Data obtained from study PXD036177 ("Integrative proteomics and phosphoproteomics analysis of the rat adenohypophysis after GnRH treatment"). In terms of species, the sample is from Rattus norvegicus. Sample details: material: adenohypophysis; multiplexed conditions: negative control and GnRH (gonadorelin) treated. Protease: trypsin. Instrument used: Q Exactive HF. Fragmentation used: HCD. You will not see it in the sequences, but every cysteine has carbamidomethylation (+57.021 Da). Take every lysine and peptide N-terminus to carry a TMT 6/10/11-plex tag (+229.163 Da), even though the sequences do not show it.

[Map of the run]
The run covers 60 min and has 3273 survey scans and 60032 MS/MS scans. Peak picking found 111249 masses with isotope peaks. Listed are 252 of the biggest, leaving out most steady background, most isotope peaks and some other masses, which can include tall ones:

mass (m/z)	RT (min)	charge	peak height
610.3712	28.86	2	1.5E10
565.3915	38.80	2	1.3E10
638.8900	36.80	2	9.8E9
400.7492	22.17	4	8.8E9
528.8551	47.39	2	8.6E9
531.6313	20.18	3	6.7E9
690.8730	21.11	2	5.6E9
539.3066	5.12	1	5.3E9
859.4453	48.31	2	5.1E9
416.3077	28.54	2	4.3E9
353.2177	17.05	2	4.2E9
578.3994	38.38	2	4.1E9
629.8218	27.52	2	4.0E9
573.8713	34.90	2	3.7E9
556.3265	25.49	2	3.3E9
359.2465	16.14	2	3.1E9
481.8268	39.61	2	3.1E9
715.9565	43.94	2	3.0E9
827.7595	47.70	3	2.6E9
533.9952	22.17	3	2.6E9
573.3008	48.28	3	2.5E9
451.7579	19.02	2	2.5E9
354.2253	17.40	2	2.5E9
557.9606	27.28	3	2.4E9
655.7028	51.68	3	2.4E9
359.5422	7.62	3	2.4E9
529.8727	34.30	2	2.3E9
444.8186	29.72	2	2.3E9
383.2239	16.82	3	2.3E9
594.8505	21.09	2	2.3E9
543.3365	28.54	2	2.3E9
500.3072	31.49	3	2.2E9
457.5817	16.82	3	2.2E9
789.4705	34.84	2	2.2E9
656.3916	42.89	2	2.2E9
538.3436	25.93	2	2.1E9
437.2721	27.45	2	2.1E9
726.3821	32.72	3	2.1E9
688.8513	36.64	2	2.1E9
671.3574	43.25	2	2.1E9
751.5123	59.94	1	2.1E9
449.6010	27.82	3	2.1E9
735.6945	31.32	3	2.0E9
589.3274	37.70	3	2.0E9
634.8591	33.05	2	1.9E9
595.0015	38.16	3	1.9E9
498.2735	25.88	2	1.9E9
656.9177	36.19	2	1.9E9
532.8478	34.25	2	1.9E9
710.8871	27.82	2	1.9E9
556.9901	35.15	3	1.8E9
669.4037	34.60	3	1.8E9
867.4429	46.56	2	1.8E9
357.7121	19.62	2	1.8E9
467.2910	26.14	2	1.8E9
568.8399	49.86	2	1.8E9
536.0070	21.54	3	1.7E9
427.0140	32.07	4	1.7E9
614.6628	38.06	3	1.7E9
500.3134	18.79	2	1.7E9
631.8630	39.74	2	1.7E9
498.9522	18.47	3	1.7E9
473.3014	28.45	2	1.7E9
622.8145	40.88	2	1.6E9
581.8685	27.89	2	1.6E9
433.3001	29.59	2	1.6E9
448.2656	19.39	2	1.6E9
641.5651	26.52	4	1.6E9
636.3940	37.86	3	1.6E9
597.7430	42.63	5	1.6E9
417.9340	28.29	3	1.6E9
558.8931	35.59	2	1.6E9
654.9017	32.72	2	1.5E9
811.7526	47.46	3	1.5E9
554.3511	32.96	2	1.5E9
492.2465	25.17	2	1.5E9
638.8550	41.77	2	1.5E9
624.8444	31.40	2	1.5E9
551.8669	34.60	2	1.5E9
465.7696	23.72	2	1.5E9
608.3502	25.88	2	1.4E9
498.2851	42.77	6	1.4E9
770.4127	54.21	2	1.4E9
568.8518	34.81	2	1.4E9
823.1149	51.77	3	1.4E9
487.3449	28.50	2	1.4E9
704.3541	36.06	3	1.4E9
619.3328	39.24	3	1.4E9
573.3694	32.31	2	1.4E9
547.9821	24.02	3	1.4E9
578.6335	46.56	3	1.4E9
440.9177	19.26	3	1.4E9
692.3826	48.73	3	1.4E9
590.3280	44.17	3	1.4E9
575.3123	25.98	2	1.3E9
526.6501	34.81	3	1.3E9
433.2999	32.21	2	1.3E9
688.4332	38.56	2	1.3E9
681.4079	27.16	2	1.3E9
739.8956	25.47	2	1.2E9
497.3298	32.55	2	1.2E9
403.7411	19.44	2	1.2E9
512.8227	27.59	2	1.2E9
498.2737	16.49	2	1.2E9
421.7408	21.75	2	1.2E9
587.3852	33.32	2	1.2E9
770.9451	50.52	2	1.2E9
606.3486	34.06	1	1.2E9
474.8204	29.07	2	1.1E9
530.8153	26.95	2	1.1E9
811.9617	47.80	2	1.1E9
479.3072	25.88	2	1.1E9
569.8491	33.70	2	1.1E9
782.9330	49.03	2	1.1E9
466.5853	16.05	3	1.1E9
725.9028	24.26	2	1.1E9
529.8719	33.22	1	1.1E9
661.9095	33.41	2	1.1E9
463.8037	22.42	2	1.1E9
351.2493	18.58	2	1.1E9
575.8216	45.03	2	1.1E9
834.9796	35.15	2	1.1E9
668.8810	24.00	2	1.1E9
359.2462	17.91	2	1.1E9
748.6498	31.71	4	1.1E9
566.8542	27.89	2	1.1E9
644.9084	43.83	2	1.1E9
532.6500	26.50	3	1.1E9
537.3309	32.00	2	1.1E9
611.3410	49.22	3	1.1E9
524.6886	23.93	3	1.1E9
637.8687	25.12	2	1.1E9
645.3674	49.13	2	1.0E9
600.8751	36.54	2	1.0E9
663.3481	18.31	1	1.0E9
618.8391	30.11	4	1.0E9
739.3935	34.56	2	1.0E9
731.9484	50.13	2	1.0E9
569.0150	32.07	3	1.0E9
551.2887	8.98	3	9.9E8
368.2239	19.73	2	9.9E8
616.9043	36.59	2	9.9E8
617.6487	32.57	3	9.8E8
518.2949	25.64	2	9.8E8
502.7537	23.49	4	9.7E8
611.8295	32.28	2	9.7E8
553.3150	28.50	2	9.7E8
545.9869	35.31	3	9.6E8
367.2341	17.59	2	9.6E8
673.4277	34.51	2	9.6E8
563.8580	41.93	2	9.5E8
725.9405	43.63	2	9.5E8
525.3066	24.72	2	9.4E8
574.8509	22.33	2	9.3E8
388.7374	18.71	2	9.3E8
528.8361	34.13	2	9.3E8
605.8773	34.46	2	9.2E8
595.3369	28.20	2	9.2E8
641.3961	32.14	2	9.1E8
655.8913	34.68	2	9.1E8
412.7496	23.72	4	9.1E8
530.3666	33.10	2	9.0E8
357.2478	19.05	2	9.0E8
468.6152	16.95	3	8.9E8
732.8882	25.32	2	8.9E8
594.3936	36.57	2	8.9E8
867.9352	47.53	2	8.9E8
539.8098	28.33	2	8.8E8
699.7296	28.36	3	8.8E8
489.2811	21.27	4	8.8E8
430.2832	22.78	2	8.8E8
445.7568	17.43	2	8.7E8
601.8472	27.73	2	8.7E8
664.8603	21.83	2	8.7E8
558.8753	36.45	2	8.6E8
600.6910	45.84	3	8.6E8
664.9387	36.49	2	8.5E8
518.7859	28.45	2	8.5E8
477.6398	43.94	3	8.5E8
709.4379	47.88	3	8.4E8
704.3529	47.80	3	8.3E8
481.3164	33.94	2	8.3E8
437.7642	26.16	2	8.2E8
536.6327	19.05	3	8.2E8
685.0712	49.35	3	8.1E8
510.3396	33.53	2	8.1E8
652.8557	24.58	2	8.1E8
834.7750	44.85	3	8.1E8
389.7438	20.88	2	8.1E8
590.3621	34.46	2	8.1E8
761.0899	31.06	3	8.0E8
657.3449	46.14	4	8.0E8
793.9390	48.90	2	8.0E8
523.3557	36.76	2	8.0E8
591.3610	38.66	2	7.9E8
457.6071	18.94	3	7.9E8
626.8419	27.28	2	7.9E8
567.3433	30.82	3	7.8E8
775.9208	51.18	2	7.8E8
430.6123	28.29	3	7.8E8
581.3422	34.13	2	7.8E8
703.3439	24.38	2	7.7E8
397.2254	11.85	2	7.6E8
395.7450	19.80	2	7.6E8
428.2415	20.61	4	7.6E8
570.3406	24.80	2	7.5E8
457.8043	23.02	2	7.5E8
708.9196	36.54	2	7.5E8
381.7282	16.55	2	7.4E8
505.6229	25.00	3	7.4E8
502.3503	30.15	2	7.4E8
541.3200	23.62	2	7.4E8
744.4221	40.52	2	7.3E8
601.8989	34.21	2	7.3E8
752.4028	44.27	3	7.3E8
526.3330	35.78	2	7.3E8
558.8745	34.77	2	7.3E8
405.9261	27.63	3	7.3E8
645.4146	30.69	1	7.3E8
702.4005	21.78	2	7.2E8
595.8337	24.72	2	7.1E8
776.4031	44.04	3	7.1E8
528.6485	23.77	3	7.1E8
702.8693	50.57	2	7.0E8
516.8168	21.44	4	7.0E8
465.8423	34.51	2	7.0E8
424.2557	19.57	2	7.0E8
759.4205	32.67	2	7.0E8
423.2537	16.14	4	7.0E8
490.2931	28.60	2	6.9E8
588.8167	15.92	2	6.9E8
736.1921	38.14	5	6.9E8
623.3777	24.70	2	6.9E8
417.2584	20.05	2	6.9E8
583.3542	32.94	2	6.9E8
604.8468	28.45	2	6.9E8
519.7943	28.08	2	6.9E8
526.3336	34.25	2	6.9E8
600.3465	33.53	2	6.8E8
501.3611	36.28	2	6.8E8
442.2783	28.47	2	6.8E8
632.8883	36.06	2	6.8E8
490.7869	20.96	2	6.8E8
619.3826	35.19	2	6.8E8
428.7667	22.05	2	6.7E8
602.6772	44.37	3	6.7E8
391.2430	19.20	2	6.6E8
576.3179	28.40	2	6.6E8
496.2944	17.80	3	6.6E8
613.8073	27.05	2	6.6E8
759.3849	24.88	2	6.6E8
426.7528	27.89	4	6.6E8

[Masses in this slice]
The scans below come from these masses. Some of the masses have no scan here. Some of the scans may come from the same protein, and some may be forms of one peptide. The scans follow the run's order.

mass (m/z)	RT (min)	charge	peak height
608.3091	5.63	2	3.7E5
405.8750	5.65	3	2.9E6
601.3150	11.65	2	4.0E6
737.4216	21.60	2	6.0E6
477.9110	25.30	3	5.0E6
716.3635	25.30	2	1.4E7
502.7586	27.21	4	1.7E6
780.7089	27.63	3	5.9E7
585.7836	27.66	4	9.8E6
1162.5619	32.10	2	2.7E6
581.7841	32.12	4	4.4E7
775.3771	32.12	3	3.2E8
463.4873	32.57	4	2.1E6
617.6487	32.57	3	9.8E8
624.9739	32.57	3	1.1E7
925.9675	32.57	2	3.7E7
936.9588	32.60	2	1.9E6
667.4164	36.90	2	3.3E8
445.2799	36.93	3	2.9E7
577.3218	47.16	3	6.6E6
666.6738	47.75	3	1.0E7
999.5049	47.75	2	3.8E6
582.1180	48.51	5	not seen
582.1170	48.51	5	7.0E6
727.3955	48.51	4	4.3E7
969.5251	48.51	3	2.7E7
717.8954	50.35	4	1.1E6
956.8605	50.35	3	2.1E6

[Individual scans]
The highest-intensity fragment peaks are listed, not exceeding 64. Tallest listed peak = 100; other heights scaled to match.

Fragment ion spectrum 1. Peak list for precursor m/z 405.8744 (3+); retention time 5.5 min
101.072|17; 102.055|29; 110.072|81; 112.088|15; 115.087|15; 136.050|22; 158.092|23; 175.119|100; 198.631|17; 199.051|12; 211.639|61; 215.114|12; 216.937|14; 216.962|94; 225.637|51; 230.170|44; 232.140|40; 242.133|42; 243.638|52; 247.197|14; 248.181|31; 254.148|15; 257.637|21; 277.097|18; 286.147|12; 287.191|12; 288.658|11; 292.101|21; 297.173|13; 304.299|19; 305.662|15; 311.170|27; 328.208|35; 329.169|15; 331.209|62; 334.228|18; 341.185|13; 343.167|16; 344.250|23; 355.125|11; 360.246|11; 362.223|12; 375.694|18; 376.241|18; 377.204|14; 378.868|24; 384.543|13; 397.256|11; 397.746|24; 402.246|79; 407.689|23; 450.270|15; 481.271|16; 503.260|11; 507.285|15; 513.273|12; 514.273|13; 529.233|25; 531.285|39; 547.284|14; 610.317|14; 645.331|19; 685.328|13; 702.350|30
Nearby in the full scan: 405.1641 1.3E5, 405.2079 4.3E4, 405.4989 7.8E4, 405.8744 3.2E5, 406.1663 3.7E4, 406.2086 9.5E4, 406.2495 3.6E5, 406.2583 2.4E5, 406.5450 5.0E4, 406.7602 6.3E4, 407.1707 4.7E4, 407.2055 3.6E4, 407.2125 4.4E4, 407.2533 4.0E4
Hits: {"M(ox)HGNEAVGR": "confident"}
From: Carboxypeptidase E (Cpe, P15087)
Fragment annotation: imm E = 102.055 | imm H = 110.072 | imm R-NH3 = 112.088 | y1-NH3 = 158.092 | y1 = 175.119 | y2-NH3 = 215.114 | cleaved tag = 230.170 | y2 = 232.140 | b2²⁺ = 257.637 | b3²⁺ = 286.147 | y3 = 331.209 | b4²⁺ = 343.167 | b1 = 377.204 | precursor-CH4SO³⁺ = 384.543 | y4 = 402.246 | b5²⁺ = 407.689 | b3-CH4SO = 507.285 | y5-H2O = 513.273 | b2 = 514.273 | y5 = 531.285 | y6 = 645.331 | b4 = 685.328 | y7 = 702.350

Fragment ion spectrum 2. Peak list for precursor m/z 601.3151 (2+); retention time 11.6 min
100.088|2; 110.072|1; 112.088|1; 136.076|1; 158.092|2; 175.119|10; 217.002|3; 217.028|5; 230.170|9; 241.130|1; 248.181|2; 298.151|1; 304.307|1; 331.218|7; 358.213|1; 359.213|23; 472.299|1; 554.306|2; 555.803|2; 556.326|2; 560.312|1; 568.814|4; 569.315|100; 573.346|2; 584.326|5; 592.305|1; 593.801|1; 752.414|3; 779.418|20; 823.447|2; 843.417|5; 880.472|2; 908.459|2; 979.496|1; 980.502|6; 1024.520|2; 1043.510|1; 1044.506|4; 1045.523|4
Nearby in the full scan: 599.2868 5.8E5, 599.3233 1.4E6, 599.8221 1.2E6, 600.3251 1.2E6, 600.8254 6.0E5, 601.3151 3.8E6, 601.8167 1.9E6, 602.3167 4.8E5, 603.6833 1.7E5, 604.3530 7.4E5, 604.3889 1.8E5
Hits: {"EPGAPAAGM(ox)R": "confident"}
From: Carboxypeptidase E (Cpe, P15087)
Fragment annotation: imm R-NH3 = 112.088 | y1-NH3 = 158.092 | y1 = 175.119 | cleaved tag = 230.170 | a1 = 331.218 | b1 = 359.213 | y6-CH4SO = 554.306 | a4 = 556.326 | precursor-CH4SO²⁺ = 569.315 | b4 = 584.326 | precursor-H2O²⁺ = 592.305 | b6 = 752.414 | y9-CH4SO = 779.418 | b7 = 823.447 | y9 = 843.417 | b8 = 880.472

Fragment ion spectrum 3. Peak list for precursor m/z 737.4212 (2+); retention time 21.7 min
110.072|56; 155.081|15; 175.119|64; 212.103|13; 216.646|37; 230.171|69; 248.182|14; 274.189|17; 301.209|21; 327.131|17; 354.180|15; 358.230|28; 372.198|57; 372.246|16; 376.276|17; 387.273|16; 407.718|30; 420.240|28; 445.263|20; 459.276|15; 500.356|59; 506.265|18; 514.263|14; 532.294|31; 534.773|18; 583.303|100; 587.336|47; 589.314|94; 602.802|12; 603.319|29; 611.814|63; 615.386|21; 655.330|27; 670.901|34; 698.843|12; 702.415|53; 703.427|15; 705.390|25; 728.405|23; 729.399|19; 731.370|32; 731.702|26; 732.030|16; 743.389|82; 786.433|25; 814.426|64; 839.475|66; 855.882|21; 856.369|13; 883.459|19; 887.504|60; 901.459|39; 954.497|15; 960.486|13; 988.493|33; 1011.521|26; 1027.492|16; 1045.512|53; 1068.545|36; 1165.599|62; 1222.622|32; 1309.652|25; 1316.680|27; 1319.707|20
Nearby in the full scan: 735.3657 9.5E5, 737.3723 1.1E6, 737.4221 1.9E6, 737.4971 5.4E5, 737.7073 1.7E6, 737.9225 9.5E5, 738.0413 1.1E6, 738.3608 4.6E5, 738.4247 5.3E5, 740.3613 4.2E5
Hits: {"AASQPGELKD": "leaning"}
From: Carboxypeptidase E (Cpe, P15087), if the peptide is right
Fragment annotation: cleaved tag = 230.171 | b1 = 301.209 | b2 = 372.246 | b3 = 459.276 | b4 = 587.336 | b9²⁺ = 670.901 | y6 = 887.504

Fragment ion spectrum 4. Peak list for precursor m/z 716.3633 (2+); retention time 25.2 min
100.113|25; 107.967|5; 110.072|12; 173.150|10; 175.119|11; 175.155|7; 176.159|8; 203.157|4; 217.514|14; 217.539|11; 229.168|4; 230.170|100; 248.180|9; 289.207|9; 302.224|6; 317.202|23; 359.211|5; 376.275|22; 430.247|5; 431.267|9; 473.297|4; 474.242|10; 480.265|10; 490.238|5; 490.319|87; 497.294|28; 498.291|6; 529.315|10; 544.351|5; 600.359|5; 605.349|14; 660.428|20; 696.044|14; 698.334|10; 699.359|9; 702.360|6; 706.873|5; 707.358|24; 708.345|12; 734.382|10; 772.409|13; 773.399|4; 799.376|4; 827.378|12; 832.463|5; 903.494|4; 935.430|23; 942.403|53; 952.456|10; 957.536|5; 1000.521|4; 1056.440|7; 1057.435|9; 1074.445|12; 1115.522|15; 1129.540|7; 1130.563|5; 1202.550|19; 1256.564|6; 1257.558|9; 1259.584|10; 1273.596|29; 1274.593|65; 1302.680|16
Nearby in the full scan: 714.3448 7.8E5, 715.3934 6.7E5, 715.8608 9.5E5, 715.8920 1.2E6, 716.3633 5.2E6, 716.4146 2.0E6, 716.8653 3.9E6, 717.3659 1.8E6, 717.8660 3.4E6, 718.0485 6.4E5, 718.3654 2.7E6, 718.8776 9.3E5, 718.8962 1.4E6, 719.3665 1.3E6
Hits: {"SYW(diox)EDNK": "fairly confident"}
From: Carboxypeptidase E (Cpe, P15087)
Fragment annotation: cleaved tag = 230.170 | a1 = 289.207 | b1 = 317.202 | y1 = 376.275 | y2-NH3 = 473.297 | b2 = 480.265 | y2 = 490.319 | y3 = 605.349 | b3 = 698.334 | precursor-H2O²⁺ = 707.358 | y4 = 734.382 | a4 = 799.376 | b4 = 827.378 | y5-NH3 = 935.430 | b5 = 942.403 | y5 = 952.456 | b6 = 1056.440 | b6 13C = 1057.435 | y6 = 1115.522

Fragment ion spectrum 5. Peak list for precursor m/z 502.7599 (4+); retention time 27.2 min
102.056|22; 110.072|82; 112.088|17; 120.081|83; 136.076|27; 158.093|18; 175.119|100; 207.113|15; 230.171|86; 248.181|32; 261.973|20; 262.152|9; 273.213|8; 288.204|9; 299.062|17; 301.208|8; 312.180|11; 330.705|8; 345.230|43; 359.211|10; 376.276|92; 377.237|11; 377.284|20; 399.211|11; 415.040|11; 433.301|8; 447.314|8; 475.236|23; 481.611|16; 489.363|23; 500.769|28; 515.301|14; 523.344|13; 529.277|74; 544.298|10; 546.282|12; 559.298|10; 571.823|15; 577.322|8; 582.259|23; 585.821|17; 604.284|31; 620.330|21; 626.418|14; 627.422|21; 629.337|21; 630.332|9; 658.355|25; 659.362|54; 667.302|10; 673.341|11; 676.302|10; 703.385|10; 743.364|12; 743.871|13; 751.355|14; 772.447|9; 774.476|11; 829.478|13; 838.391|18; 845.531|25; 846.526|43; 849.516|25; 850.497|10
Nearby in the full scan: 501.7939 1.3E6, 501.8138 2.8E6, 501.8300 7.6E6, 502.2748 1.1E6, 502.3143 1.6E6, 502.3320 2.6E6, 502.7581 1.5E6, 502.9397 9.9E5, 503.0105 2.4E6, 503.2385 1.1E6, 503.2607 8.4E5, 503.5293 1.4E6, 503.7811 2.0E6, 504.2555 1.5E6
Hits: {"RLQQ(deam)EDGISFEYHR": "leaning", "RLQ(deam)QEDGISFEYHR": "doubtful"}
The site of the modification is ambiguous.
From: Carboxypeptidase E (Cpe, P15087)
Fragment annotation, taking the likeliest candidate: imm E = 102.056 | imm H = 110.072 | imm R-NH3 = 112.088 | imm F = 120.081 | imm Y = 136.076 | y1-NH3 = 158.093 | y1 = 175.119 | cleaved tag = 230.171 | y2 = 312.180 | y3 = 475.236 | b6²⁺ = 500.769 | b7²⁺ = 529.277 | b8²⁺ = 585.821 | y4 = 604.284 | b9-H2O²⁺ = 620.330 | b3 = 627.422 | b9²⁺ = 629.337 | y5 = 751.355 | y6 = 838.391

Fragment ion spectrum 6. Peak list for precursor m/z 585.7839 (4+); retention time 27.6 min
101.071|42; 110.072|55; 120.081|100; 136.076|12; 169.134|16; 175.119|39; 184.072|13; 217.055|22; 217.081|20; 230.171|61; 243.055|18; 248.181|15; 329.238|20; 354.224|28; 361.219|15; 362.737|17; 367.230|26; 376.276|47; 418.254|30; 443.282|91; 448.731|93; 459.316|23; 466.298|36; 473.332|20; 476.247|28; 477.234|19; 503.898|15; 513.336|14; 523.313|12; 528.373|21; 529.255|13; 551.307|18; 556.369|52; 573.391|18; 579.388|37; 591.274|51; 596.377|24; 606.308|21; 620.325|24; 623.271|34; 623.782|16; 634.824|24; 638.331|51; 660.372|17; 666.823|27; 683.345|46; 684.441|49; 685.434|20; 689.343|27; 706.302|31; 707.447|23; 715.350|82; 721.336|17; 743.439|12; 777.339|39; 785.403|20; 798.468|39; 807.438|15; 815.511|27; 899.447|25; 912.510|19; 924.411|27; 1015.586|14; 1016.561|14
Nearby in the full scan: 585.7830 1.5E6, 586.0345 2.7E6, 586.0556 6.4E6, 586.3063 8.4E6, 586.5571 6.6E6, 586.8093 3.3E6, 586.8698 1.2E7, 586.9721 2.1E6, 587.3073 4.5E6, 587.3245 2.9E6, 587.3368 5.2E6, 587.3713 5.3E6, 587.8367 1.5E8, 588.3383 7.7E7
Hits: {"AYSSFNPVM(ox)SDPNRPPCR": "fairly confident"}
From: Carboxypeptidase E (Cpe, P15087)
Fragment annotation: imm F = 120.081 | imm Y = 136.076 | y1 = 175.119 | cleaved tag = 230.171 | y7²⁺ = 448.731 | a3 = 523.313 | y4 = 529.255 | b3 = 551.307 | y10-CH4SO²⁺ = 591.274 | b4-H2O = 620.325 | y10²⁺ = 623.271 | b4 = 638.331 | y12-CH4SO²⁺ = 689.343 | y12²⁺ = 721.336 | b5 = 785.403 | b6 = 899.447

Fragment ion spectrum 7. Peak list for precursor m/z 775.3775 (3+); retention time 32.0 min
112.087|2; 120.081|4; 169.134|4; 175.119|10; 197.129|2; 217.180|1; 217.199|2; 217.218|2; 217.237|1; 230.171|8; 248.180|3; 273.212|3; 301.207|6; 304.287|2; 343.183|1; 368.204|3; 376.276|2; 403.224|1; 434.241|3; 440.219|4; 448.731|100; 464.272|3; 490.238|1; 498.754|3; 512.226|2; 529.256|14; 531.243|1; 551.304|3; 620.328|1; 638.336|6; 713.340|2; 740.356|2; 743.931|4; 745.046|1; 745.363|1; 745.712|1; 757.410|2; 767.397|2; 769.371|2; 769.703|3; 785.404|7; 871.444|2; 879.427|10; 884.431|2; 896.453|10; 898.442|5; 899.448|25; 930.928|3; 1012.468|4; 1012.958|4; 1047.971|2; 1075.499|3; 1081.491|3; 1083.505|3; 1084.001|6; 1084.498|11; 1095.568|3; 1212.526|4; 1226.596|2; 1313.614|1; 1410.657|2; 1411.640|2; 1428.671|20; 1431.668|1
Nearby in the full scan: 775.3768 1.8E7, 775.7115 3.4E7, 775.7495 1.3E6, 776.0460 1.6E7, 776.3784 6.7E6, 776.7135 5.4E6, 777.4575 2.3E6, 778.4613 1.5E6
Relative to scan 6, the neutral mass is about 16.00 Da lighter. Recurring here: that scan's b3, b4, b5, b6, y1, y4 and y7²⁺. Shifted by that mass, divided by the ion's charge: scan 6's y12²⁺ to 713.340.
Hits: {"AYSSFNPVMSDPNRPPCR": "confident"}
From: Carboxypeptidase E (Cpe, P15087)
Fragment annotation: imm R-NH3 = 112.087 | imm F = 120.081 | internal PV-CO = 169.134 | y1 = 175.119 | internal PV = 197.129 | cleaved tag = 230.171 | a1 = 273.212 | b1 = 301.207 | y5²⁺ = 343.183 | internal PNR = 368.204 | y7-NH3²⁺ = 440.219 | y7²⁺ = 448.731 | b2 = 464.272 | y4-NH3 = 512.226 | y4 = 529.256 | b3 = 551.304 | b4-H2O = 620.328 | b4 = 638.336 | y12²⁺ = 713.340 | a5 = 757.410 | b5-H2O = 767.397 | precursor-H2O³⁺ = 769.371 | precursor-NH3³⁺ = 769.703 | b5 = 785.404 | y7-NH3 = 879.427 | y7 = 896.453 | b14²⁺ = 898.442 | b6 = 899.448 | y16²⁺ = 930.928 | y17²⁺ = 1012.468 | b17²⁺ = 1075.499 | y9-NH3 = 1081.491 | b8 = 1095.568 | y10-NH3 = 1212.526 | b11-H2O = 1410.657 | b11-NH3 = 1411.640 | b11 = 1428.671

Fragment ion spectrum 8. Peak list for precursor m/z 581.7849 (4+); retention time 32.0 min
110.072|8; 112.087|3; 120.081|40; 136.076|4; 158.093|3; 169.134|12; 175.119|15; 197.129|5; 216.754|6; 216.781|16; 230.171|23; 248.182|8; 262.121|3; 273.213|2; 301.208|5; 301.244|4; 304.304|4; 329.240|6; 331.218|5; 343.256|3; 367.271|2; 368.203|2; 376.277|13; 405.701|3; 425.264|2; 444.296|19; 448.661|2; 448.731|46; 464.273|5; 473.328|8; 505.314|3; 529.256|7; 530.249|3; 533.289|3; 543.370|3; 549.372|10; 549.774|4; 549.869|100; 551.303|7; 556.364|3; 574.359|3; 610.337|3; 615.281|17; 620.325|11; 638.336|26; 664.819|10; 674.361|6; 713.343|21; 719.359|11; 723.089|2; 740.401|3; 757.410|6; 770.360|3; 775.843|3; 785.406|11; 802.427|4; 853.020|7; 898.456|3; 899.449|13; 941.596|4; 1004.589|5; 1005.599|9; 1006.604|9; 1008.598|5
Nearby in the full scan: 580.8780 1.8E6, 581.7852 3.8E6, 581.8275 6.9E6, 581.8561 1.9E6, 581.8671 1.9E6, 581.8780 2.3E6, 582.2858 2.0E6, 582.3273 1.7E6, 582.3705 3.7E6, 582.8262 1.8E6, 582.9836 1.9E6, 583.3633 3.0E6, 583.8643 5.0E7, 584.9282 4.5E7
Same neutral mass as scan 7, in a different charge state and at about the same time. Shared peaks include scan 7's b3, b4, b5, b6, y1, y4, y7²⁺ and y12²⁺.
Hits: {"AYSSFNPVMSDPNRPPCR": "confident"}
From: Carboxypeptidase E (Cpe, P15087)
Fragment annotation: imm R-NH3 = 112.087 | imm F = 120.081 | imm Y = 136.076 | y1-NH3 = 158.093 | internal PV-CO = 169.134 | y1 = 175.119 | internal PV = 197.129 | cleaved tag = 230.171 | internal FN = 262.121 | a1 = 273.213 | b1 = 301.208 | internal PNR = 368.203 | y7²⁺ = 448.731 | b2 = 464.273 | y4 = 529.256 | b3-H2O = 533.289 | b3 = 551.303 | a4 = 610.337 | y10²⁺ = 615.281 | b4-H2O = 620.325 | b4 = 638.336 | y11²⁺ = 664.819 | y12²⁺ = 713.343 | a5 = 757.410 | y13²⁺ = 770.360 | b5 = 785.406 | b6 = 899.449

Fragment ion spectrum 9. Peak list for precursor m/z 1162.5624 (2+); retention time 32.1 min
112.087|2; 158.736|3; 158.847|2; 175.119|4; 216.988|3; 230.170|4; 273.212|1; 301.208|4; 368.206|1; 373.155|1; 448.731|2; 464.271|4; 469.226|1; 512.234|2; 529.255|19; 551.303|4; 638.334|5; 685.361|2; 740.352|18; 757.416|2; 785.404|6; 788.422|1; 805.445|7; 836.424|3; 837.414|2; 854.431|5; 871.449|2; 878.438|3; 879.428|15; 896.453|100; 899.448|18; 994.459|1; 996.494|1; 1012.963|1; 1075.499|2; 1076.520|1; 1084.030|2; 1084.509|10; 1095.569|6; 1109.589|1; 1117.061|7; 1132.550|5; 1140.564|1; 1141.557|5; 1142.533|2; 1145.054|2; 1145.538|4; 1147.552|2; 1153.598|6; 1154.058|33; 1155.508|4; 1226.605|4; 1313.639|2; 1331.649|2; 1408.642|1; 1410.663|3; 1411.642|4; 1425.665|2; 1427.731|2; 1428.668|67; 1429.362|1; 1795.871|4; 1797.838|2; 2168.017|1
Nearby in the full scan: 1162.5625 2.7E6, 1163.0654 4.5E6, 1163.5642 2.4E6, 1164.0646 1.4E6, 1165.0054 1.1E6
Same neutral mass as scan 8, at another charge and at about the same time. The peaks in common include scan 8's b1, b2, b3, b4, b5, b6, y1 and y4.
Hits: {"AYSSFNPVMSDPNRPPCR": "confident"}
From: Carboxypeptidase E (Cpe, P15087)
Fragment annotation: imm R-NH3 = 112.087 | y1 = 175.119 | cleaved tag = 230.170 | a1 = 273.212 | b1 = 301.208 | internal PNR = 368.206 | b2 = 464.271 | y4-NH3 = 512.234 | y4 = 529.255 | b3 = 551.303 | b4 = 638.334 | y5 = 685.361 | b5 = 785.404 | a6 = 871.449 | y7-NH3 = 879.428 | y7 = 896.453 | b6 = 899.448 | y8-NH3 = 994.459 | b7 = 996.494 | b17²⁺ = 1075.499 | b8 = 1095.569 | b9 = 1226.605 | b10 = 1313.639 | y12-NH3 = 1408.642 | b11-H2O = 1410.663 | b11-NH3 = 1411.642 | y12 = 1425.665 | b11 = 1428.668 | b14 = 1795.871

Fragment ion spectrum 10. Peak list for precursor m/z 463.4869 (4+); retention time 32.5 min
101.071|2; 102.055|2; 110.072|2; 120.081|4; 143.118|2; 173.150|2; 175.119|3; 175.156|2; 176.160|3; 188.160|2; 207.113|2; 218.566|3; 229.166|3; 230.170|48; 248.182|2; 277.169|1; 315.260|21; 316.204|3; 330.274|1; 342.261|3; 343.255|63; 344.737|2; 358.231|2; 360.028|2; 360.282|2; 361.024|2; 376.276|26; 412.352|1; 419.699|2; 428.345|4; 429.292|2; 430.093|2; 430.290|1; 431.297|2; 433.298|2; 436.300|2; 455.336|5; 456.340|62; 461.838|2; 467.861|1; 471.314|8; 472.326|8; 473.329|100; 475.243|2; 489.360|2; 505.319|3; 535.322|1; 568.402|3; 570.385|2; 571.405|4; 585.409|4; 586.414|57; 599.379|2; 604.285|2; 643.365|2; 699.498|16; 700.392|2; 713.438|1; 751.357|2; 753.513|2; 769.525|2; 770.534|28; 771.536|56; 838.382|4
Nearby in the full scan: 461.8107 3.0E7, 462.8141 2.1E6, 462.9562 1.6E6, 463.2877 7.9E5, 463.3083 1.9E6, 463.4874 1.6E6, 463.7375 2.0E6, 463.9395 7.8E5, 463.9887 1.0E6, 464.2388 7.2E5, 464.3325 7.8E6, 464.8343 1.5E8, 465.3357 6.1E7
Hits: {"LQQEDGISFEYHR": "confident"}
From: Carboxypeptidase E (Cpe, P15087)
Fragment annotation: imm Q = 101.071 | imm E = 102.055 | imm H = 110.072 | imm F = 120.081 | y1 = 175.119 | cleaved tag = 230.170 | a1 = 315.260 | b1 = 343.255 | y6²⁺ = 419.699 | b2 = 471.314 | y3 = 475.243 | b3 = 599.379 | y4 = 604.285 | y5 = 751.357 | y6 = 838.382

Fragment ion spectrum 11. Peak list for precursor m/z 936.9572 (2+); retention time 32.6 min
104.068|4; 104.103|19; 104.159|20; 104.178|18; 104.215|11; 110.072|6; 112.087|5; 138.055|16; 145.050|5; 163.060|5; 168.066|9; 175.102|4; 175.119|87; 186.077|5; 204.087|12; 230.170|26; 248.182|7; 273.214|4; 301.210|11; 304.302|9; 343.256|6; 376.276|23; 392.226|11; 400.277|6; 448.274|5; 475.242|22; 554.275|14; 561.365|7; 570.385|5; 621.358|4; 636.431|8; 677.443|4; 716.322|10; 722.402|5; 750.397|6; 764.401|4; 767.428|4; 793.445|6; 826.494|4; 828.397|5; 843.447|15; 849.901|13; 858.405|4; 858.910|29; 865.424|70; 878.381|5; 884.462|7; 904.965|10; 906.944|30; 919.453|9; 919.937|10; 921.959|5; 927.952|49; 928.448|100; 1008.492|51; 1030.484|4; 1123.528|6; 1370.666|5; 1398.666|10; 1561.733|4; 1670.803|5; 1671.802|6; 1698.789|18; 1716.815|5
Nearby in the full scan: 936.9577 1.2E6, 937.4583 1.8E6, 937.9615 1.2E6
Relative to scan 10, this peptide measures about 21.98 Da heavier. Shared peaks include that scan's b1, y1 and y3.
Hits: {"LQQEDGISFEYHR + a sodium ion in place of a proton (+21.982 Da) (site open)": "fairly confident"}
From: Carboxypeptidase E (Cpe, P15087)
Fragment annotation: imm H = 110.072 | imm R-NH3 = 112.087 | y1 = 175.119 | cleaved tag = 230.170 | b1 = 343.256 | y3 = 475.242 | a4 = 722.402 | b4 = 750.397 | b12²⁺ = 849.901 | b5 = 865.424 | precursor-H2O²⁺ = 927.952 | precursor-NH3²⁺ = 928.448 | y8 = 1008.492 | y9 = 1123.528 | b10 = 1398.666 | b11 = 1561.733 | a12 = 1670.803 | a12 13C = 1671.802 | b12 = 1698.789

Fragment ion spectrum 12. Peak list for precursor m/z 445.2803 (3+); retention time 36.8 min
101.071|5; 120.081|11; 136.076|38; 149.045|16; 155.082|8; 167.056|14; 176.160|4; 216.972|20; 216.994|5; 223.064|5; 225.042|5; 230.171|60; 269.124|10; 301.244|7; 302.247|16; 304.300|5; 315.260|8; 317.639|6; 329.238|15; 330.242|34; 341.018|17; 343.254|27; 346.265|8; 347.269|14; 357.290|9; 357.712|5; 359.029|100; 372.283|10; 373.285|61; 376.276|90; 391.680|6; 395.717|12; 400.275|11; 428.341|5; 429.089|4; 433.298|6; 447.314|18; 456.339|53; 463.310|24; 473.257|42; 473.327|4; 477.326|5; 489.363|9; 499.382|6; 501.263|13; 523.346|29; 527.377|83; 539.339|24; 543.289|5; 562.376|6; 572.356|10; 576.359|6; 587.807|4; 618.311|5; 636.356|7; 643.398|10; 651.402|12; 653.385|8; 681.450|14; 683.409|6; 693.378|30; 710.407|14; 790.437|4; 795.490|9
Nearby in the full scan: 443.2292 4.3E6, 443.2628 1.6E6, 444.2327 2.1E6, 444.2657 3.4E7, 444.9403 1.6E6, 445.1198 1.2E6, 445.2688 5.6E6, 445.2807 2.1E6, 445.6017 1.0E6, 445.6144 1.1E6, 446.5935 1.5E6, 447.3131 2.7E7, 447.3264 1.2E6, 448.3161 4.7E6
Hits: {"LLAPGNYK": "confident"}
From: a variant or close relative of Carboxypeptidase E (Cpe, P15087)
Fragment annotation: imm Y = 136.076 | cleaved tag = 230.171 | internal PGN = 269.124 | a1 = 315.260 | b1 = 343.254 | y1 = 376.276 | y5-NH3²⁺ = 395.717 | a2 = 428.341 | b2 = 456.339 | a3 = 499.382 | b3 = 527.377 | y2 = 539.339 | y3-NH3 = 636.356 | y3 = 653.385 | b5 = 681.450 | y4-NH3 = 693.378 | y4 = 710.407 | y5-NH3 = 790.437 | b6 = 795.490

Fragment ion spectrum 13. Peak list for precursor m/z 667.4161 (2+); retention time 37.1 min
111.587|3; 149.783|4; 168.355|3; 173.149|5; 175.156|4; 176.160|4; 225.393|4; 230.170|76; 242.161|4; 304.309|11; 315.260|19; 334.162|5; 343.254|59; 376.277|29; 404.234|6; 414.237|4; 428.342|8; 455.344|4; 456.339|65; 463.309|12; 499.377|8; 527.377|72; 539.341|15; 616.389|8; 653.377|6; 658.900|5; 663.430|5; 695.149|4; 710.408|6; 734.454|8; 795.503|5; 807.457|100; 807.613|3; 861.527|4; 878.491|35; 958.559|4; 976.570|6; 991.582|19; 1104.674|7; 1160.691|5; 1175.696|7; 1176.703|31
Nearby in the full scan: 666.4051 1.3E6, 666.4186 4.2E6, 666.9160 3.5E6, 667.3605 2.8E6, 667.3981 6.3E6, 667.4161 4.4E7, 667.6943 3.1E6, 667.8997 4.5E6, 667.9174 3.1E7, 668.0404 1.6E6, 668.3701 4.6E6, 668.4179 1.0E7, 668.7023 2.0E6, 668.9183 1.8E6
Same neutral mass as scan 12, at another charge and at about the same time. Shared peaks include that scan's b1, b2, b3, b6, y1, y2, y3 and y4.
Hits: {"LLAPGNYK": "confident"}
From: a variant or close relative of Carboxypeptidase E (Cpe, P15087)
Fragment annotation: cleaved tag = 230.170 | a1 = 315.260 | b1 = 343.254 | y1 = 376.277 | y5²⁺ = 404.234 | a2 = 428.342 | b2 = 456.339 | a3 = 499.377 | b3 = 527.377 | y2 = 539.341 | y3 = 653.377 | precursor-NH3²⁺ = 658.900 | y4 = 710.408 | b6 = 795.503 | y5 = 807.457 | y6 = 878.491 | b7 = 958.559 | y7 = 991.582

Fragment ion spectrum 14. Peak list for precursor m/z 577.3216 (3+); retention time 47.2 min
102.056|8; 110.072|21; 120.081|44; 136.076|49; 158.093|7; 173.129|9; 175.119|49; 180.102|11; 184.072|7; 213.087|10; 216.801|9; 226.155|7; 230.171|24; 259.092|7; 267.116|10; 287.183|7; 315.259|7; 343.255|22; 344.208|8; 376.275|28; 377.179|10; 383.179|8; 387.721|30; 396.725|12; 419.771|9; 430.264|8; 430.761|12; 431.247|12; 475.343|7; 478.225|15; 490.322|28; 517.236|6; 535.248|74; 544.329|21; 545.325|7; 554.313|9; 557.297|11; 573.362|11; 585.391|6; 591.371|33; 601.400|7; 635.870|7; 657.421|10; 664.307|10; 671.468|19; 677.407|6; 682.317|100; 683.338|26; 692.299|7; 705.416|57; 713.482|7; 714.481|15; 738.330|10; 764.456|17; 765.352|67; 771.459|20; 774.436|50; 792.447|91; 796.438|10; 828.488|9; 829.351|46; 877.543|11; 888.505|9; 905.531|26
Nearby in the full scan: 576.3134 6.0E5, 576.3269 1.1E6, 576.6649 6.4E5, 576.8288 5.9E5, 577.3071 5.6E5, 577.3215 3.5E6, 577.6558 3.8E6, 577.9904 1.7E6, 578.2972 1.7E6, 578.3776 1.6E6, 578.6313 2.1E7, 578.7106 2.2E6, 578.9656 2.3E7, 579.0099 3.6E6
Hits: {"NSLINYLEQ(deam)IHR": "fairly confident"}
From: Carboxypeptidase E (Cpe, P15087)
Fragment annotation: imm E = 102.056 | imm H = 110.072 | imm Y = 136.076 | y1-NH3 = 158.093 | y1 = 175.119 | cleaved tag = 230.171 | b1 = 344.208 | b2 = 431.247 | b3 = 544.329 | y4 = 554.313 | b4 = 657.421 | y5 = 683.338 | b5 = 771.459 | y6 = 796.438

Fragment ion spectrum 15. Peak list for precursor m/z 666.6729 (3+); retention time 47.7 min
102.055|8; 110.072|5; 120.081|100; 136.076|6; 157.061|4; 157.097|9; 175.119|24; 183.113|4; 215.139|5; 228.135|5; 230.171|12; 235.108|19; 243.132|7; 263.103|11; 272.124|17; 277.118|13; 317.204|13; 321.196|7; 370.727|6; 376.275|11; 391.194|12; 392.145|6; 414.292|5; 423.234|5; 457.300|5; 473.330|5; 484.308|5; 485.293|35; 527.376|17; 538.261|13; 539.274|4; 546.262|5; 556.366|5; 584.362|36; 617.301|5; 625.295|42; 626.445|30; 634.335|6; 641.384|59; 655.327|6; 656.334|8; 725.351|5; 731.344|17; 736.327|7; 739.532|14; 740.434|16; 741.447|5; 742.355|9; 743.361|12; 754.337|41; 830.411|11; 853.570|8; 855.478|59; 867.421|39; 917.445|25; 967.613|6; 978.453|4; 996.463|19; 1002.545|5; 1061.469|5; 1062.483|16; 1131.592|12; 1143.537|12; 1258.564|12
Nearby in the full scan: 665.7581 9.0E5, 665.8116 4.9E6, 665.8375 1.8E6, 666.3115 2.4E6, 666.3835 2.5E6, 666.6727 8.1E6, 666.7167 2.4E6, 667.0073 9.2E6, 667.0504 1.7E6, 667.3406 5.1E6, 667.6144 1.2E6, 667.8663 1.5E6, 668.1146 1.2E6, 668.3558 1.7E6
Hits: {"SPAVGVDFELESFSER": "confident"}
From: Carboxypeptidase E (Cpe, P15087)
Fragment annotation: imm E = 102.055 | imm F = 120.081 | internal VG = 157.097 | y1 = 175.119 | internal EL-CO = 215.139 | internal AVG = 228.135 | cleaved tag = 230.171 | internal SF = 235.108 | internal EL = 243.132 | internal DF = 263.103 | internal GVD = 272.124 | internal FE = 277.118 | b1 = 317.204 | y3 = 391.194 | internal DFE = 392.145 | a3 = 457.300 | b3 = 485.293 | y4 = 538.261 | a4 = 556.366 | b4 = 584.362 | y5 = 625.295 | b5 = 641.384 | y6-H2O = 736.327 | y6 = 754.337 | b7 = 855.478 | y7 = 867.421 | y8-H2O = 978.453 | y8 = 996.463 | b8 = 1002.545 | b9 = 1131.592 | y9 = 1143.537 | y10 = 1258.564

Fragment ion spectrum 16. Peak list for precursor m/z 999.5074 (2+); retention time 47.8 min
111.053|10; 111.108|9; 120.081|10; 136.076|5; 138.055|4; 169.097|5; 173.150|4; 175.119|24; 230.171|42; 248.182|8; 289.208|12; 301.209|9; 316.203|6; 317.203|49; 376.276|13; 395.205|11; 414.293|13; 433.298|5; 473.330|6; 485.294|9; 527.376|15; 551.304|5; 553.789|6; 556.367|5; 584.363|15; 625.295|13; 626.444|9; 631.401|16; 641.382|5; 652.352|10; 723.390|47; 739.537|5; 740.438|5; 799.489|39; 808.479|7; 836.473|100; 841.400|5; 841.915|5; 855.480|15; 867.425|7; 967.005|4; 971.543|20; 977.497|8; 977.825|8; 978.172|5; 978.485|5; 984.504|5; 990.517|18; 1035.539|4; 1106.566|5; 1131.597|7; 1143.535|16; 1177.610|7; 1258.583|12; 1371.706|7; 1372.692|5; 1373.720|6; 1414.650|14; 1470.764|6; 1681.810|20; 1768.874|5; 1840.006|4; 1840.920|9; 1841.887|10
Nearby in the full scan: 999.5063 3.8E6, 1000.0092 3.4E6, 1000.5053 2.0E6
Same neutral mass as scan 15, in a different charge state and at about the same time. The peaks in common include scan 15's b4, b5, b7, b9, y1, y5, y7 and y9.
Hits: {"SPAVGVDFELESFSER": "confident"}
From: Carboxypeptidase E (Cpe, P15087)
Fragment annotation: imm F = 120.081 | y1 = 175.119 | cleaved tag = 230.171 | a1 = 289.208 | b1 = 317.203 | b3 = 485.294 | a4 = 556.367 | b4 = 584.363 | y5 = 625.295 | b5 = 641.382 | b7 = 855.480 | y7 = 867.425 | b9 = 1131.597 | y9 = 1143.535 | b11 = 1373.720 | y12 = 1414.650 | y15 = 1681.810

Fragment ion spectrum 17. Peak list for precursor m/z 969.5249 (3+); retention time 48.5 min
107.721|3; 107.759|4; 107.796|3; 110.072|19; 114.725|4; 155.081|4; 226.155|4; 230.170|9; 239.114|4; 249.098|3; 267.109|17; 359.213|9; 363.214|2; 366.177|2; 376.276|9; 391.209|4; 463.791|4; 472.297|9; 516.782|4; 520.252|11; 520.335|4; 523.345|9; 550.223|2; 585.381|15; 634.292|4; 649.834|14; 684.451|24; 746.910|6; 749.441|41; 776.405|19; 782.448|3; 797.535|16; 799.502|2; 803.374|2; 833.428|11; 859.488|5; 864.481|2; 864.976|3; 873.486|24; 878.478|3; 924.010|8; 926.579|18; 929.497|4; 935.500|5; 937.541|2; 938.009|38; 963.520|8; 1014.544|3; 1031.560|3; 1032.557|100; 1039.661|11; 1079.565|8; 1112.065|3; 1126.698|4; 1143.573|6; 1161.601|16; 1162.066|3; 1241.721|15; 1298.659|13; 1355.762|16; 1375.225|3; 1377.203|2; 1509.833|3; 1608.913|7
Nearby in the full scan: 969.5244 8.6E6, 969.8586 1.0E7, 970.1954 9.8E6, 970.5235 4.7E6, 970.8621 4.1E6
Hits: {"ELLVIELSDNPGVHEPGEPEFK": "confident"}
From: Carboxypeptidase E (Cpe, P15087)
Fragment annotation: imm H = 110.072 | internal PG = 155.081 | cleaved tag = 230.170 | internal HE-CO = 239.114 | internal HE-H2O = 249.098 | internal HE = 267.109 | b1 = 359.213 | internal VHE = 366.177 | y1 = 376.276 | internal PGVH = 391.209 | b2 = 472.297 | y7²⁺ = 516.782 | internal PGVHE = 520.252 | y2 = 523.345 | b3 = 585.381 | y9²⁺ = 649.834 | b4 = 684.451 | y4 = 749.441 | y12²⁺ = 776.405 | b5 = 797.535 | y13²⁺ = 833.428 | b14-H2O²⁺ = 864.481 | b14-NH3²⁺ = 864.976 | b14²⁺ = 873.486 | y5 = 878.478 | b6 = 926.579 | b15-NH3²⁺ = 929.497 | y6 = 935.500 | b15²⁺ = 938.009 | precursor-H2O³⁺ = 963.520 | y7-H2O = 1014.544 | y7 = 1032.557 | b7 = 1039.661 | b18²⁺ = 1079.565 | y18²⁺ = 1112.065 | b8 = 1126.698 | y8 = 1161.601 | b9 = 1241.721 | y9 = 1298.659 | b10 = 1355.762 | b12 = 1509.833 | b13 = 1608.913

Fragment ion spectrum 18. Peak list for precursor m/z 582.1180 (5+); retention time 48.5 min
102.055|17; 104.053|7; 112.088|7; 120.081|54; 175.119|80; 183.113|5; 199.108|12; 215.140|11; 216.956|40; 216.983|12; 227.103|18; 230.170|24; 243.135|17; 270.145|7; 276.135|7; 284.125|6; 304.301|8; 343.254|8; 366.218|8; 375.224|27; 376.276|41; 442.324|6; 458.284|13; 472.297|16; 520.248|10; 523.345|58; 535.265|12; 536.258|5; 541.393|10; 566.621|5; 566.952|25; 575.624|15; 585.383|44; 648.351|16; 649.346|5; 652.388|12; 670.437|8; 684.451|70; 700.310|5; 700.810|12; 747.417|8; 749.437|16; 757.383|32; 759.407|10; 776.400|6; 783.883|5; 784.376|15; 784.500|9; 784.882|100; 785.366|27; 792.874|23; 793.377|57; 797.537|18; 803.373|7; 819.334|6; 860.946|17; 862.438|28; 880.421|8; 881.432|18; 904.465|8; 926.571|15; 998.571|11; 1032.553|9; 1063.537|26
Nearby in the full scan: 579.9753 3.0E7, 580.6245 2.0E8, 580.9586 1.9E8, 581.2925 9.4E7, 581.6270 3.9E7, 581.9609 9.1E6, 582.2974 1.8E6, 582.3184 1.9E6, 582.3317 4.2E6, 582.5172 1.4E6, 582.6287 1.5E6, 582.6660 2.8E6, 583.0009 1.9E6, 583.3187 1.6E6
The same neutral mass as scan 17, in a different charge state and at about the same time. Shared peaks include that scan's b4, b5, b6, y1, y2, y4, y7 and y12²⁺.
Hits: {"ELLVIELSDNPGVHEPGEPEFK": "confident"}
From: Carboxypeptidase E (Cpe, P15087)
Fragment annotation: imm E = 102.055 | imm F = 120.081 | cleaved tag = 230.170 | internal EPG = 284.125 | y4-H2O²⁺ = 366.218 | y4²⁺ = 375.224 | y1 = 376.276 | b2 = 472.297 | internal PGVHE = 520.248 | y2 = 523.345 | b3 = 585.383 | y3 = 652.388 | b4 = 684.451 | y4 = 749.437 | y12²⁺ = 776.400 | b5 = 797.537 | b6 = 926.571 | y7 = 1032.553

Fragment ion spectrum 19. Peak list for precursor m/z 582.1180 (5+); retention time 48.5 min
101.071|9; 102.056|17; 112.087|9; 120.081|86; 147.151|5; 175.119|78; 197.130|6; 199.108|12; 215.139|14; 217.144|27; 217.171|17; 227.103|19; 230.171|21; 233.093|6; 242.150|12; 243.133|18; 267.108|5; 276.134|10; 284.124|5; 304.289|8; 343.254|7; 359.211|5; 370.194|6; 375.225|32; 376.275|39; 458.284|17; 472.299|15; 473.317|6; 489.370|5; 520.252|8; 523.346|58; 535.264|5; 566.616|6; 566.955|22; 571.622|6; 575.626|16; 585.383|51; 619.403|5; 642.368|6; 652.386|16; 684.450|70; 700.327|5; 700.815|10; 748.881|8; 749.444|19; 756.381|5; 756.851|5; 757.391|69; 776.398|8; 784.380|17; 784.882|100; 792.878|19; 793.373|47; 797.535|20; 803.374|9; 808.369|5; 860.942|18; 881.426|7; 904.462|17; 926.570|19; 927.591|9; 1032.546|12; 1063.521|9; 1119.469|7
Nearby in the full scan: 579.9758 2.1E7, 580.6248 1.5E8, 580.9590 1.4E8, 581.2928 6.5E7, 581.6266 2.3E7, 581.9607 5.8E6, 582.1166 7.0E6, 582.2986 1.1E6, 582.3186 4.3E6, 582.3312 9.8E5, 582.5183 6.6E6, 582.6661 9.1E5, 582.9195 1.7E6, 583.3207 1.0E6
The same precursor as scan 18 and at about the same time. Recurring here: scan 18's b6, y1, y2, y3, y4, y4²⁺, y7 and y12²⁺.
Hits: {"ELLVIELSDNPGVHEPGEPEFK": "confident"}
From: Carboxypeptidase E (Cpe, P15087)
Fragment annotation: imm E = 102.056 | imm F = 120.081 | cleaved tag = 230.171 | internal EPG = 284.124 | b1 = 359.211 | y4²⁺ = 375.225 | y1 = 376.275 | b2 = 472.299 | internal PGVHE = 520.252 | y2 = 523.346 | b3 = 585.383 | y3 = 652.386 | b4 = 684.450 | y4 = 749.444 | y12²⁺ = 776.398 | b5 = 797.535 | b6 = 926.570 | y7 = 1032.546

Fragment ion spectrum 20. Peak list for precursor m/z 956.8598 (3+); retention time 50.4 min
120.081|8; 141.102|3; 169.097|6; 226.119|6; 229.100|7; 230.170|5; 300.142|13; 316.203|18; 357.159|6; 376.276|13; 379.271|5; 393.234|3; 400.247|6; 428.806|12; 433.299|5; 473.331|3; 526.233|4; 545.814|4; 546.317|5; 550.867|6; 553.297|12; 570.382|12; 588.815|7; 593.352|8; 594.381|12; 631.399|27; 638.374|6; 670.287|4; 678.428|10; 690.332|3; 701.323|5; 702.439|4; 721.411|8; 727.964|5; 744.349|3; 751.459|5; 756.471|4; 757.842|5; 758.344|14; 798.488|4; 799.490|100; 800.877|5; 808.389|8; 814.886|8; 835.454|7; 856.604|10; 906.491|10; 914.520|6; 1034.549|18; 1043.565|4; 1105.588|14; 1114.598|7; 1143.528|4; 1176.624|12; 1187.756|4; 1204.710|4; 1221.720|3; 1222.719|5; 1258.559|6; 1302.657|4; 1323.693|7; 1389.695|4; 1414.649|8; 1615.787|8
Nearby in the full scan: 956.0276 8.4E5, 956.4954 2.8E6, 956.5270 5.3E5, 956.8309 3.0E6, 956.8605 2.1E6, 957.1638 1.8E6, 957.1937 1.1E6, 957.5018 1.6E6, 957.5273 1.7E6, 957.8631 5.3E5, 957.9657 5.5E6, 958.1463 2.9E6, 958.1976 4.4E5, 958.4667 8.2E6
Relative to scan 16, the neutral mass is about 870.56 Da heavier. Shared peaks include scan 16's y9 and y12. Shifted by that mass: scan 16's b1 to 1187.756 (b7 here).
Hits: {"KVAVPFSPAVGVDFELESFSER": "fairly confident"}
From: Carboxypeptidase E (Cpe, P15087)
Fragment annotation: imm F = 120.081 | cleaved tag = 230.170 | b3²⁺ = 379.271 | b4²⁺ = 428.806 | b6²⁺ = 550.867 | b7²⁺ = 594.381 | b9²⁺ = 678.428 | b10²⁺ = 727.964 | b11²⁺ = 756.471 | b4 = 856.604 | y9 = 1143.528 | b7 = 1187.756 | y10 = 1258.559 | y12 = 1414.649

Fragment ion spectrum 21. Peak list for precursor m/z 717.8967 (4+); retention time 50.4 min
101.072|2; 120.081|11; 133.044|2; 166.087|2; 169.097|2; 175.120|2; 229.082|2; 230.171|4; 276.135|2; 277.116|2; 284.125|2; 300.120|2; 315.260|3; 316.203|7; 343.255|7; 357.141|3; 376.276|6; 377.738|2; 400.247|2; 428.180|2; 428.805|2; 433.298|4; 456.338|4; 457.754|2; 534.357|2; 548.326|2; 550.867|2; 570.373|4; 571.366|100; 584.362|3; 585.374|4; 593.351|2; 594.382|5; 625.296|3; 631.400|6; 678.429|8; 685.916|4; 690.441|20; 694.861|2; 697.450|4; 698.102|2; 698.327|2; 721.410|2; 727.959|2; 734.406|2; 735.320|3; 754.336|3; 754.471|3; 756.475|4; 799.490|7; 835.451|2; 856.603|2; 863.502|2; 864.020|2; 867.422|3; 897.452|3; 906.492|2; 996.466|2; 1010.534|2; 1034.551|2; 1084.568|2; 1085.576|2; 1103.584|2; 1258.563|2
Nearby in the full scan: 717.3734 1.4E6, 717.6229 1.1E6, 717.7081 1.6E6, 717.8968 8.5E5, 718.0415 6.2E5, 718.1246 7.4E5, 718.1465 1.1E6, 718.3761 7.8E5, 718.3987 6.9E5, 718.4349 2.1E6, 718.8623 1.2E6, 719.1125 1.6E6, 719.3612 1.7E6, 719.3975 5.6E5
The same neutral mass as scan 20, at another charge and at about the same time. Shared peaks include that scan's b4, b4²⁺, b6²⁺, b7²⁺, b9²⁺, b10²⁺, b11²⁺ and y10.
Hits: {"KVAVPFSPAVGVDFELESFSER": "confident"}
From: Carboxypeptidase E (Cpe, P15087)
Fragment annotation: imm F = 120.081 | y1 = 175.120 | cleaved tag = 230.171 | b4²⁺ = 428.805 | b6²⁺ = 550.867 | b7-H2O²⁺ = 585.374 | b7²⁺ = 594.382 | y5 = 625.296 | b9²⁺ = 678.429 | b10²⁺ = 727.959 | y6 = 754.336 | b11²⁺ = 756.475 | b4 = 856.603 | y7 = 867.422 | y8 = 996.466 | y10 = 1258.563

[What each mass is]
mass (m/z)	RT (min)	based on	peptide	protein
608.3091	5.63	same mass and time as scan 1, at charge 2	M(ox)HGNEAVGR	Cpe
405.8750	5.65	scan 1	M(ox)HGNEAVGR	Cpe
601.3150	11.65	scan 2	EPGAPAAGM(ox)R	Cpe
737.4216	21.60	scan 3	AASQPGELKD (uncertain)	Cpe, if the peptide is right
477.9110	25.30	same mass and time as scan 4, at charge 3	SYW(diox)EDNK	Cpe
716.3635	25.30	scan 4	SYW(diox)EDNK	Cpe
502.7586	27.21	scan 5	RLQQ(deam)EDGISFEYHR (site uncertain)	Cpe
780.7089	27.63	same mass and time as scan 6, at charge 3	AYSSFNPVM(ox)SDPNRPPCR	Cpe
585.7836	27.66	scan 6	AYSSFNPVM(ox)SDPNRPPCR	Cpe
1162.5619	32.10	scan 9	AYSSFNPVMSDPNRPPCR	Cpe
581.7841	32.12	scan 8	AYSSFNPVMSDPNRPPCR	Cpe
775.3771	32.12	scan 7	AYSSFNPVMSDPNRPPCR	Cpe
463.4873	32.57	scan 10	LQQEDGISFEYHR	Cpe
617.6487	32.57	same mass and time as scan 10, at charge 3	LQQEDGISFEYHR	Cpe
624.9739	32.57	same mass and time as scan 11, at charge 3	LQQEDGISFEYHR plus a sodium ion in place of a proton (+21.982 Da), site not determined	Cpe
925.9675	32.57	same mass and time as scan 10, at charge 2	LQQEDGISFEYHR	Cpe
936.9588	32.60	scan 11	LQQEDGISFEYHR with a sodium ion in place of a proton (+21.982 Da) (unlocalised)	Cpe
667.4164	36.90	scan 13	LLAPGNYK	a variant or close relative of Cpe
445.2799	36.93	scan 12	LLAPGNYK	a variant or close relative of Cpe
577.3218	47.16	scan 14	NSLINYLEQ(deam)IHR	Cpe
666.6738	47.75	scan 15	SPAVGVDFELESFSER	Cpe
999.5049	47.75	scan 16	SPAVGVDFELESFSER	Cpe
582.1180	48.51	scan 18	ELLVIELSDNPGVHEPGEPEFK	Cpe
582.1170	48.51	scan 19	ELLVIELSDNPGVHEPGEPEFK	Cpe
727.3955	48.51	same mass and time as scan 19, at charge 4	ELLVIELSDNPGVHEPGEPEFK	Cpe
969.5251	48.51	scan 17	ELLVIELSDNPGVHEPGEPEFK	Cpe
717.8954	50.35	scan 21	KVAVPFSPAVGVDFELESFSER	Cpe
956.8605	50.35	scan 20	KVAVPFSPAVGVDFELESFSER	Cpe

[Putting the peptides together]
- Scans 1, 2, 4, 5, 6, 7, 8, 9, 10, 11, 12, 13, 14, 15, 16, 17, 18, 19, 20 and 21: 11 peptides of Carboxypeptidase E (Cpe, P15087) or of its close relatives. Scan 3 may belong here too.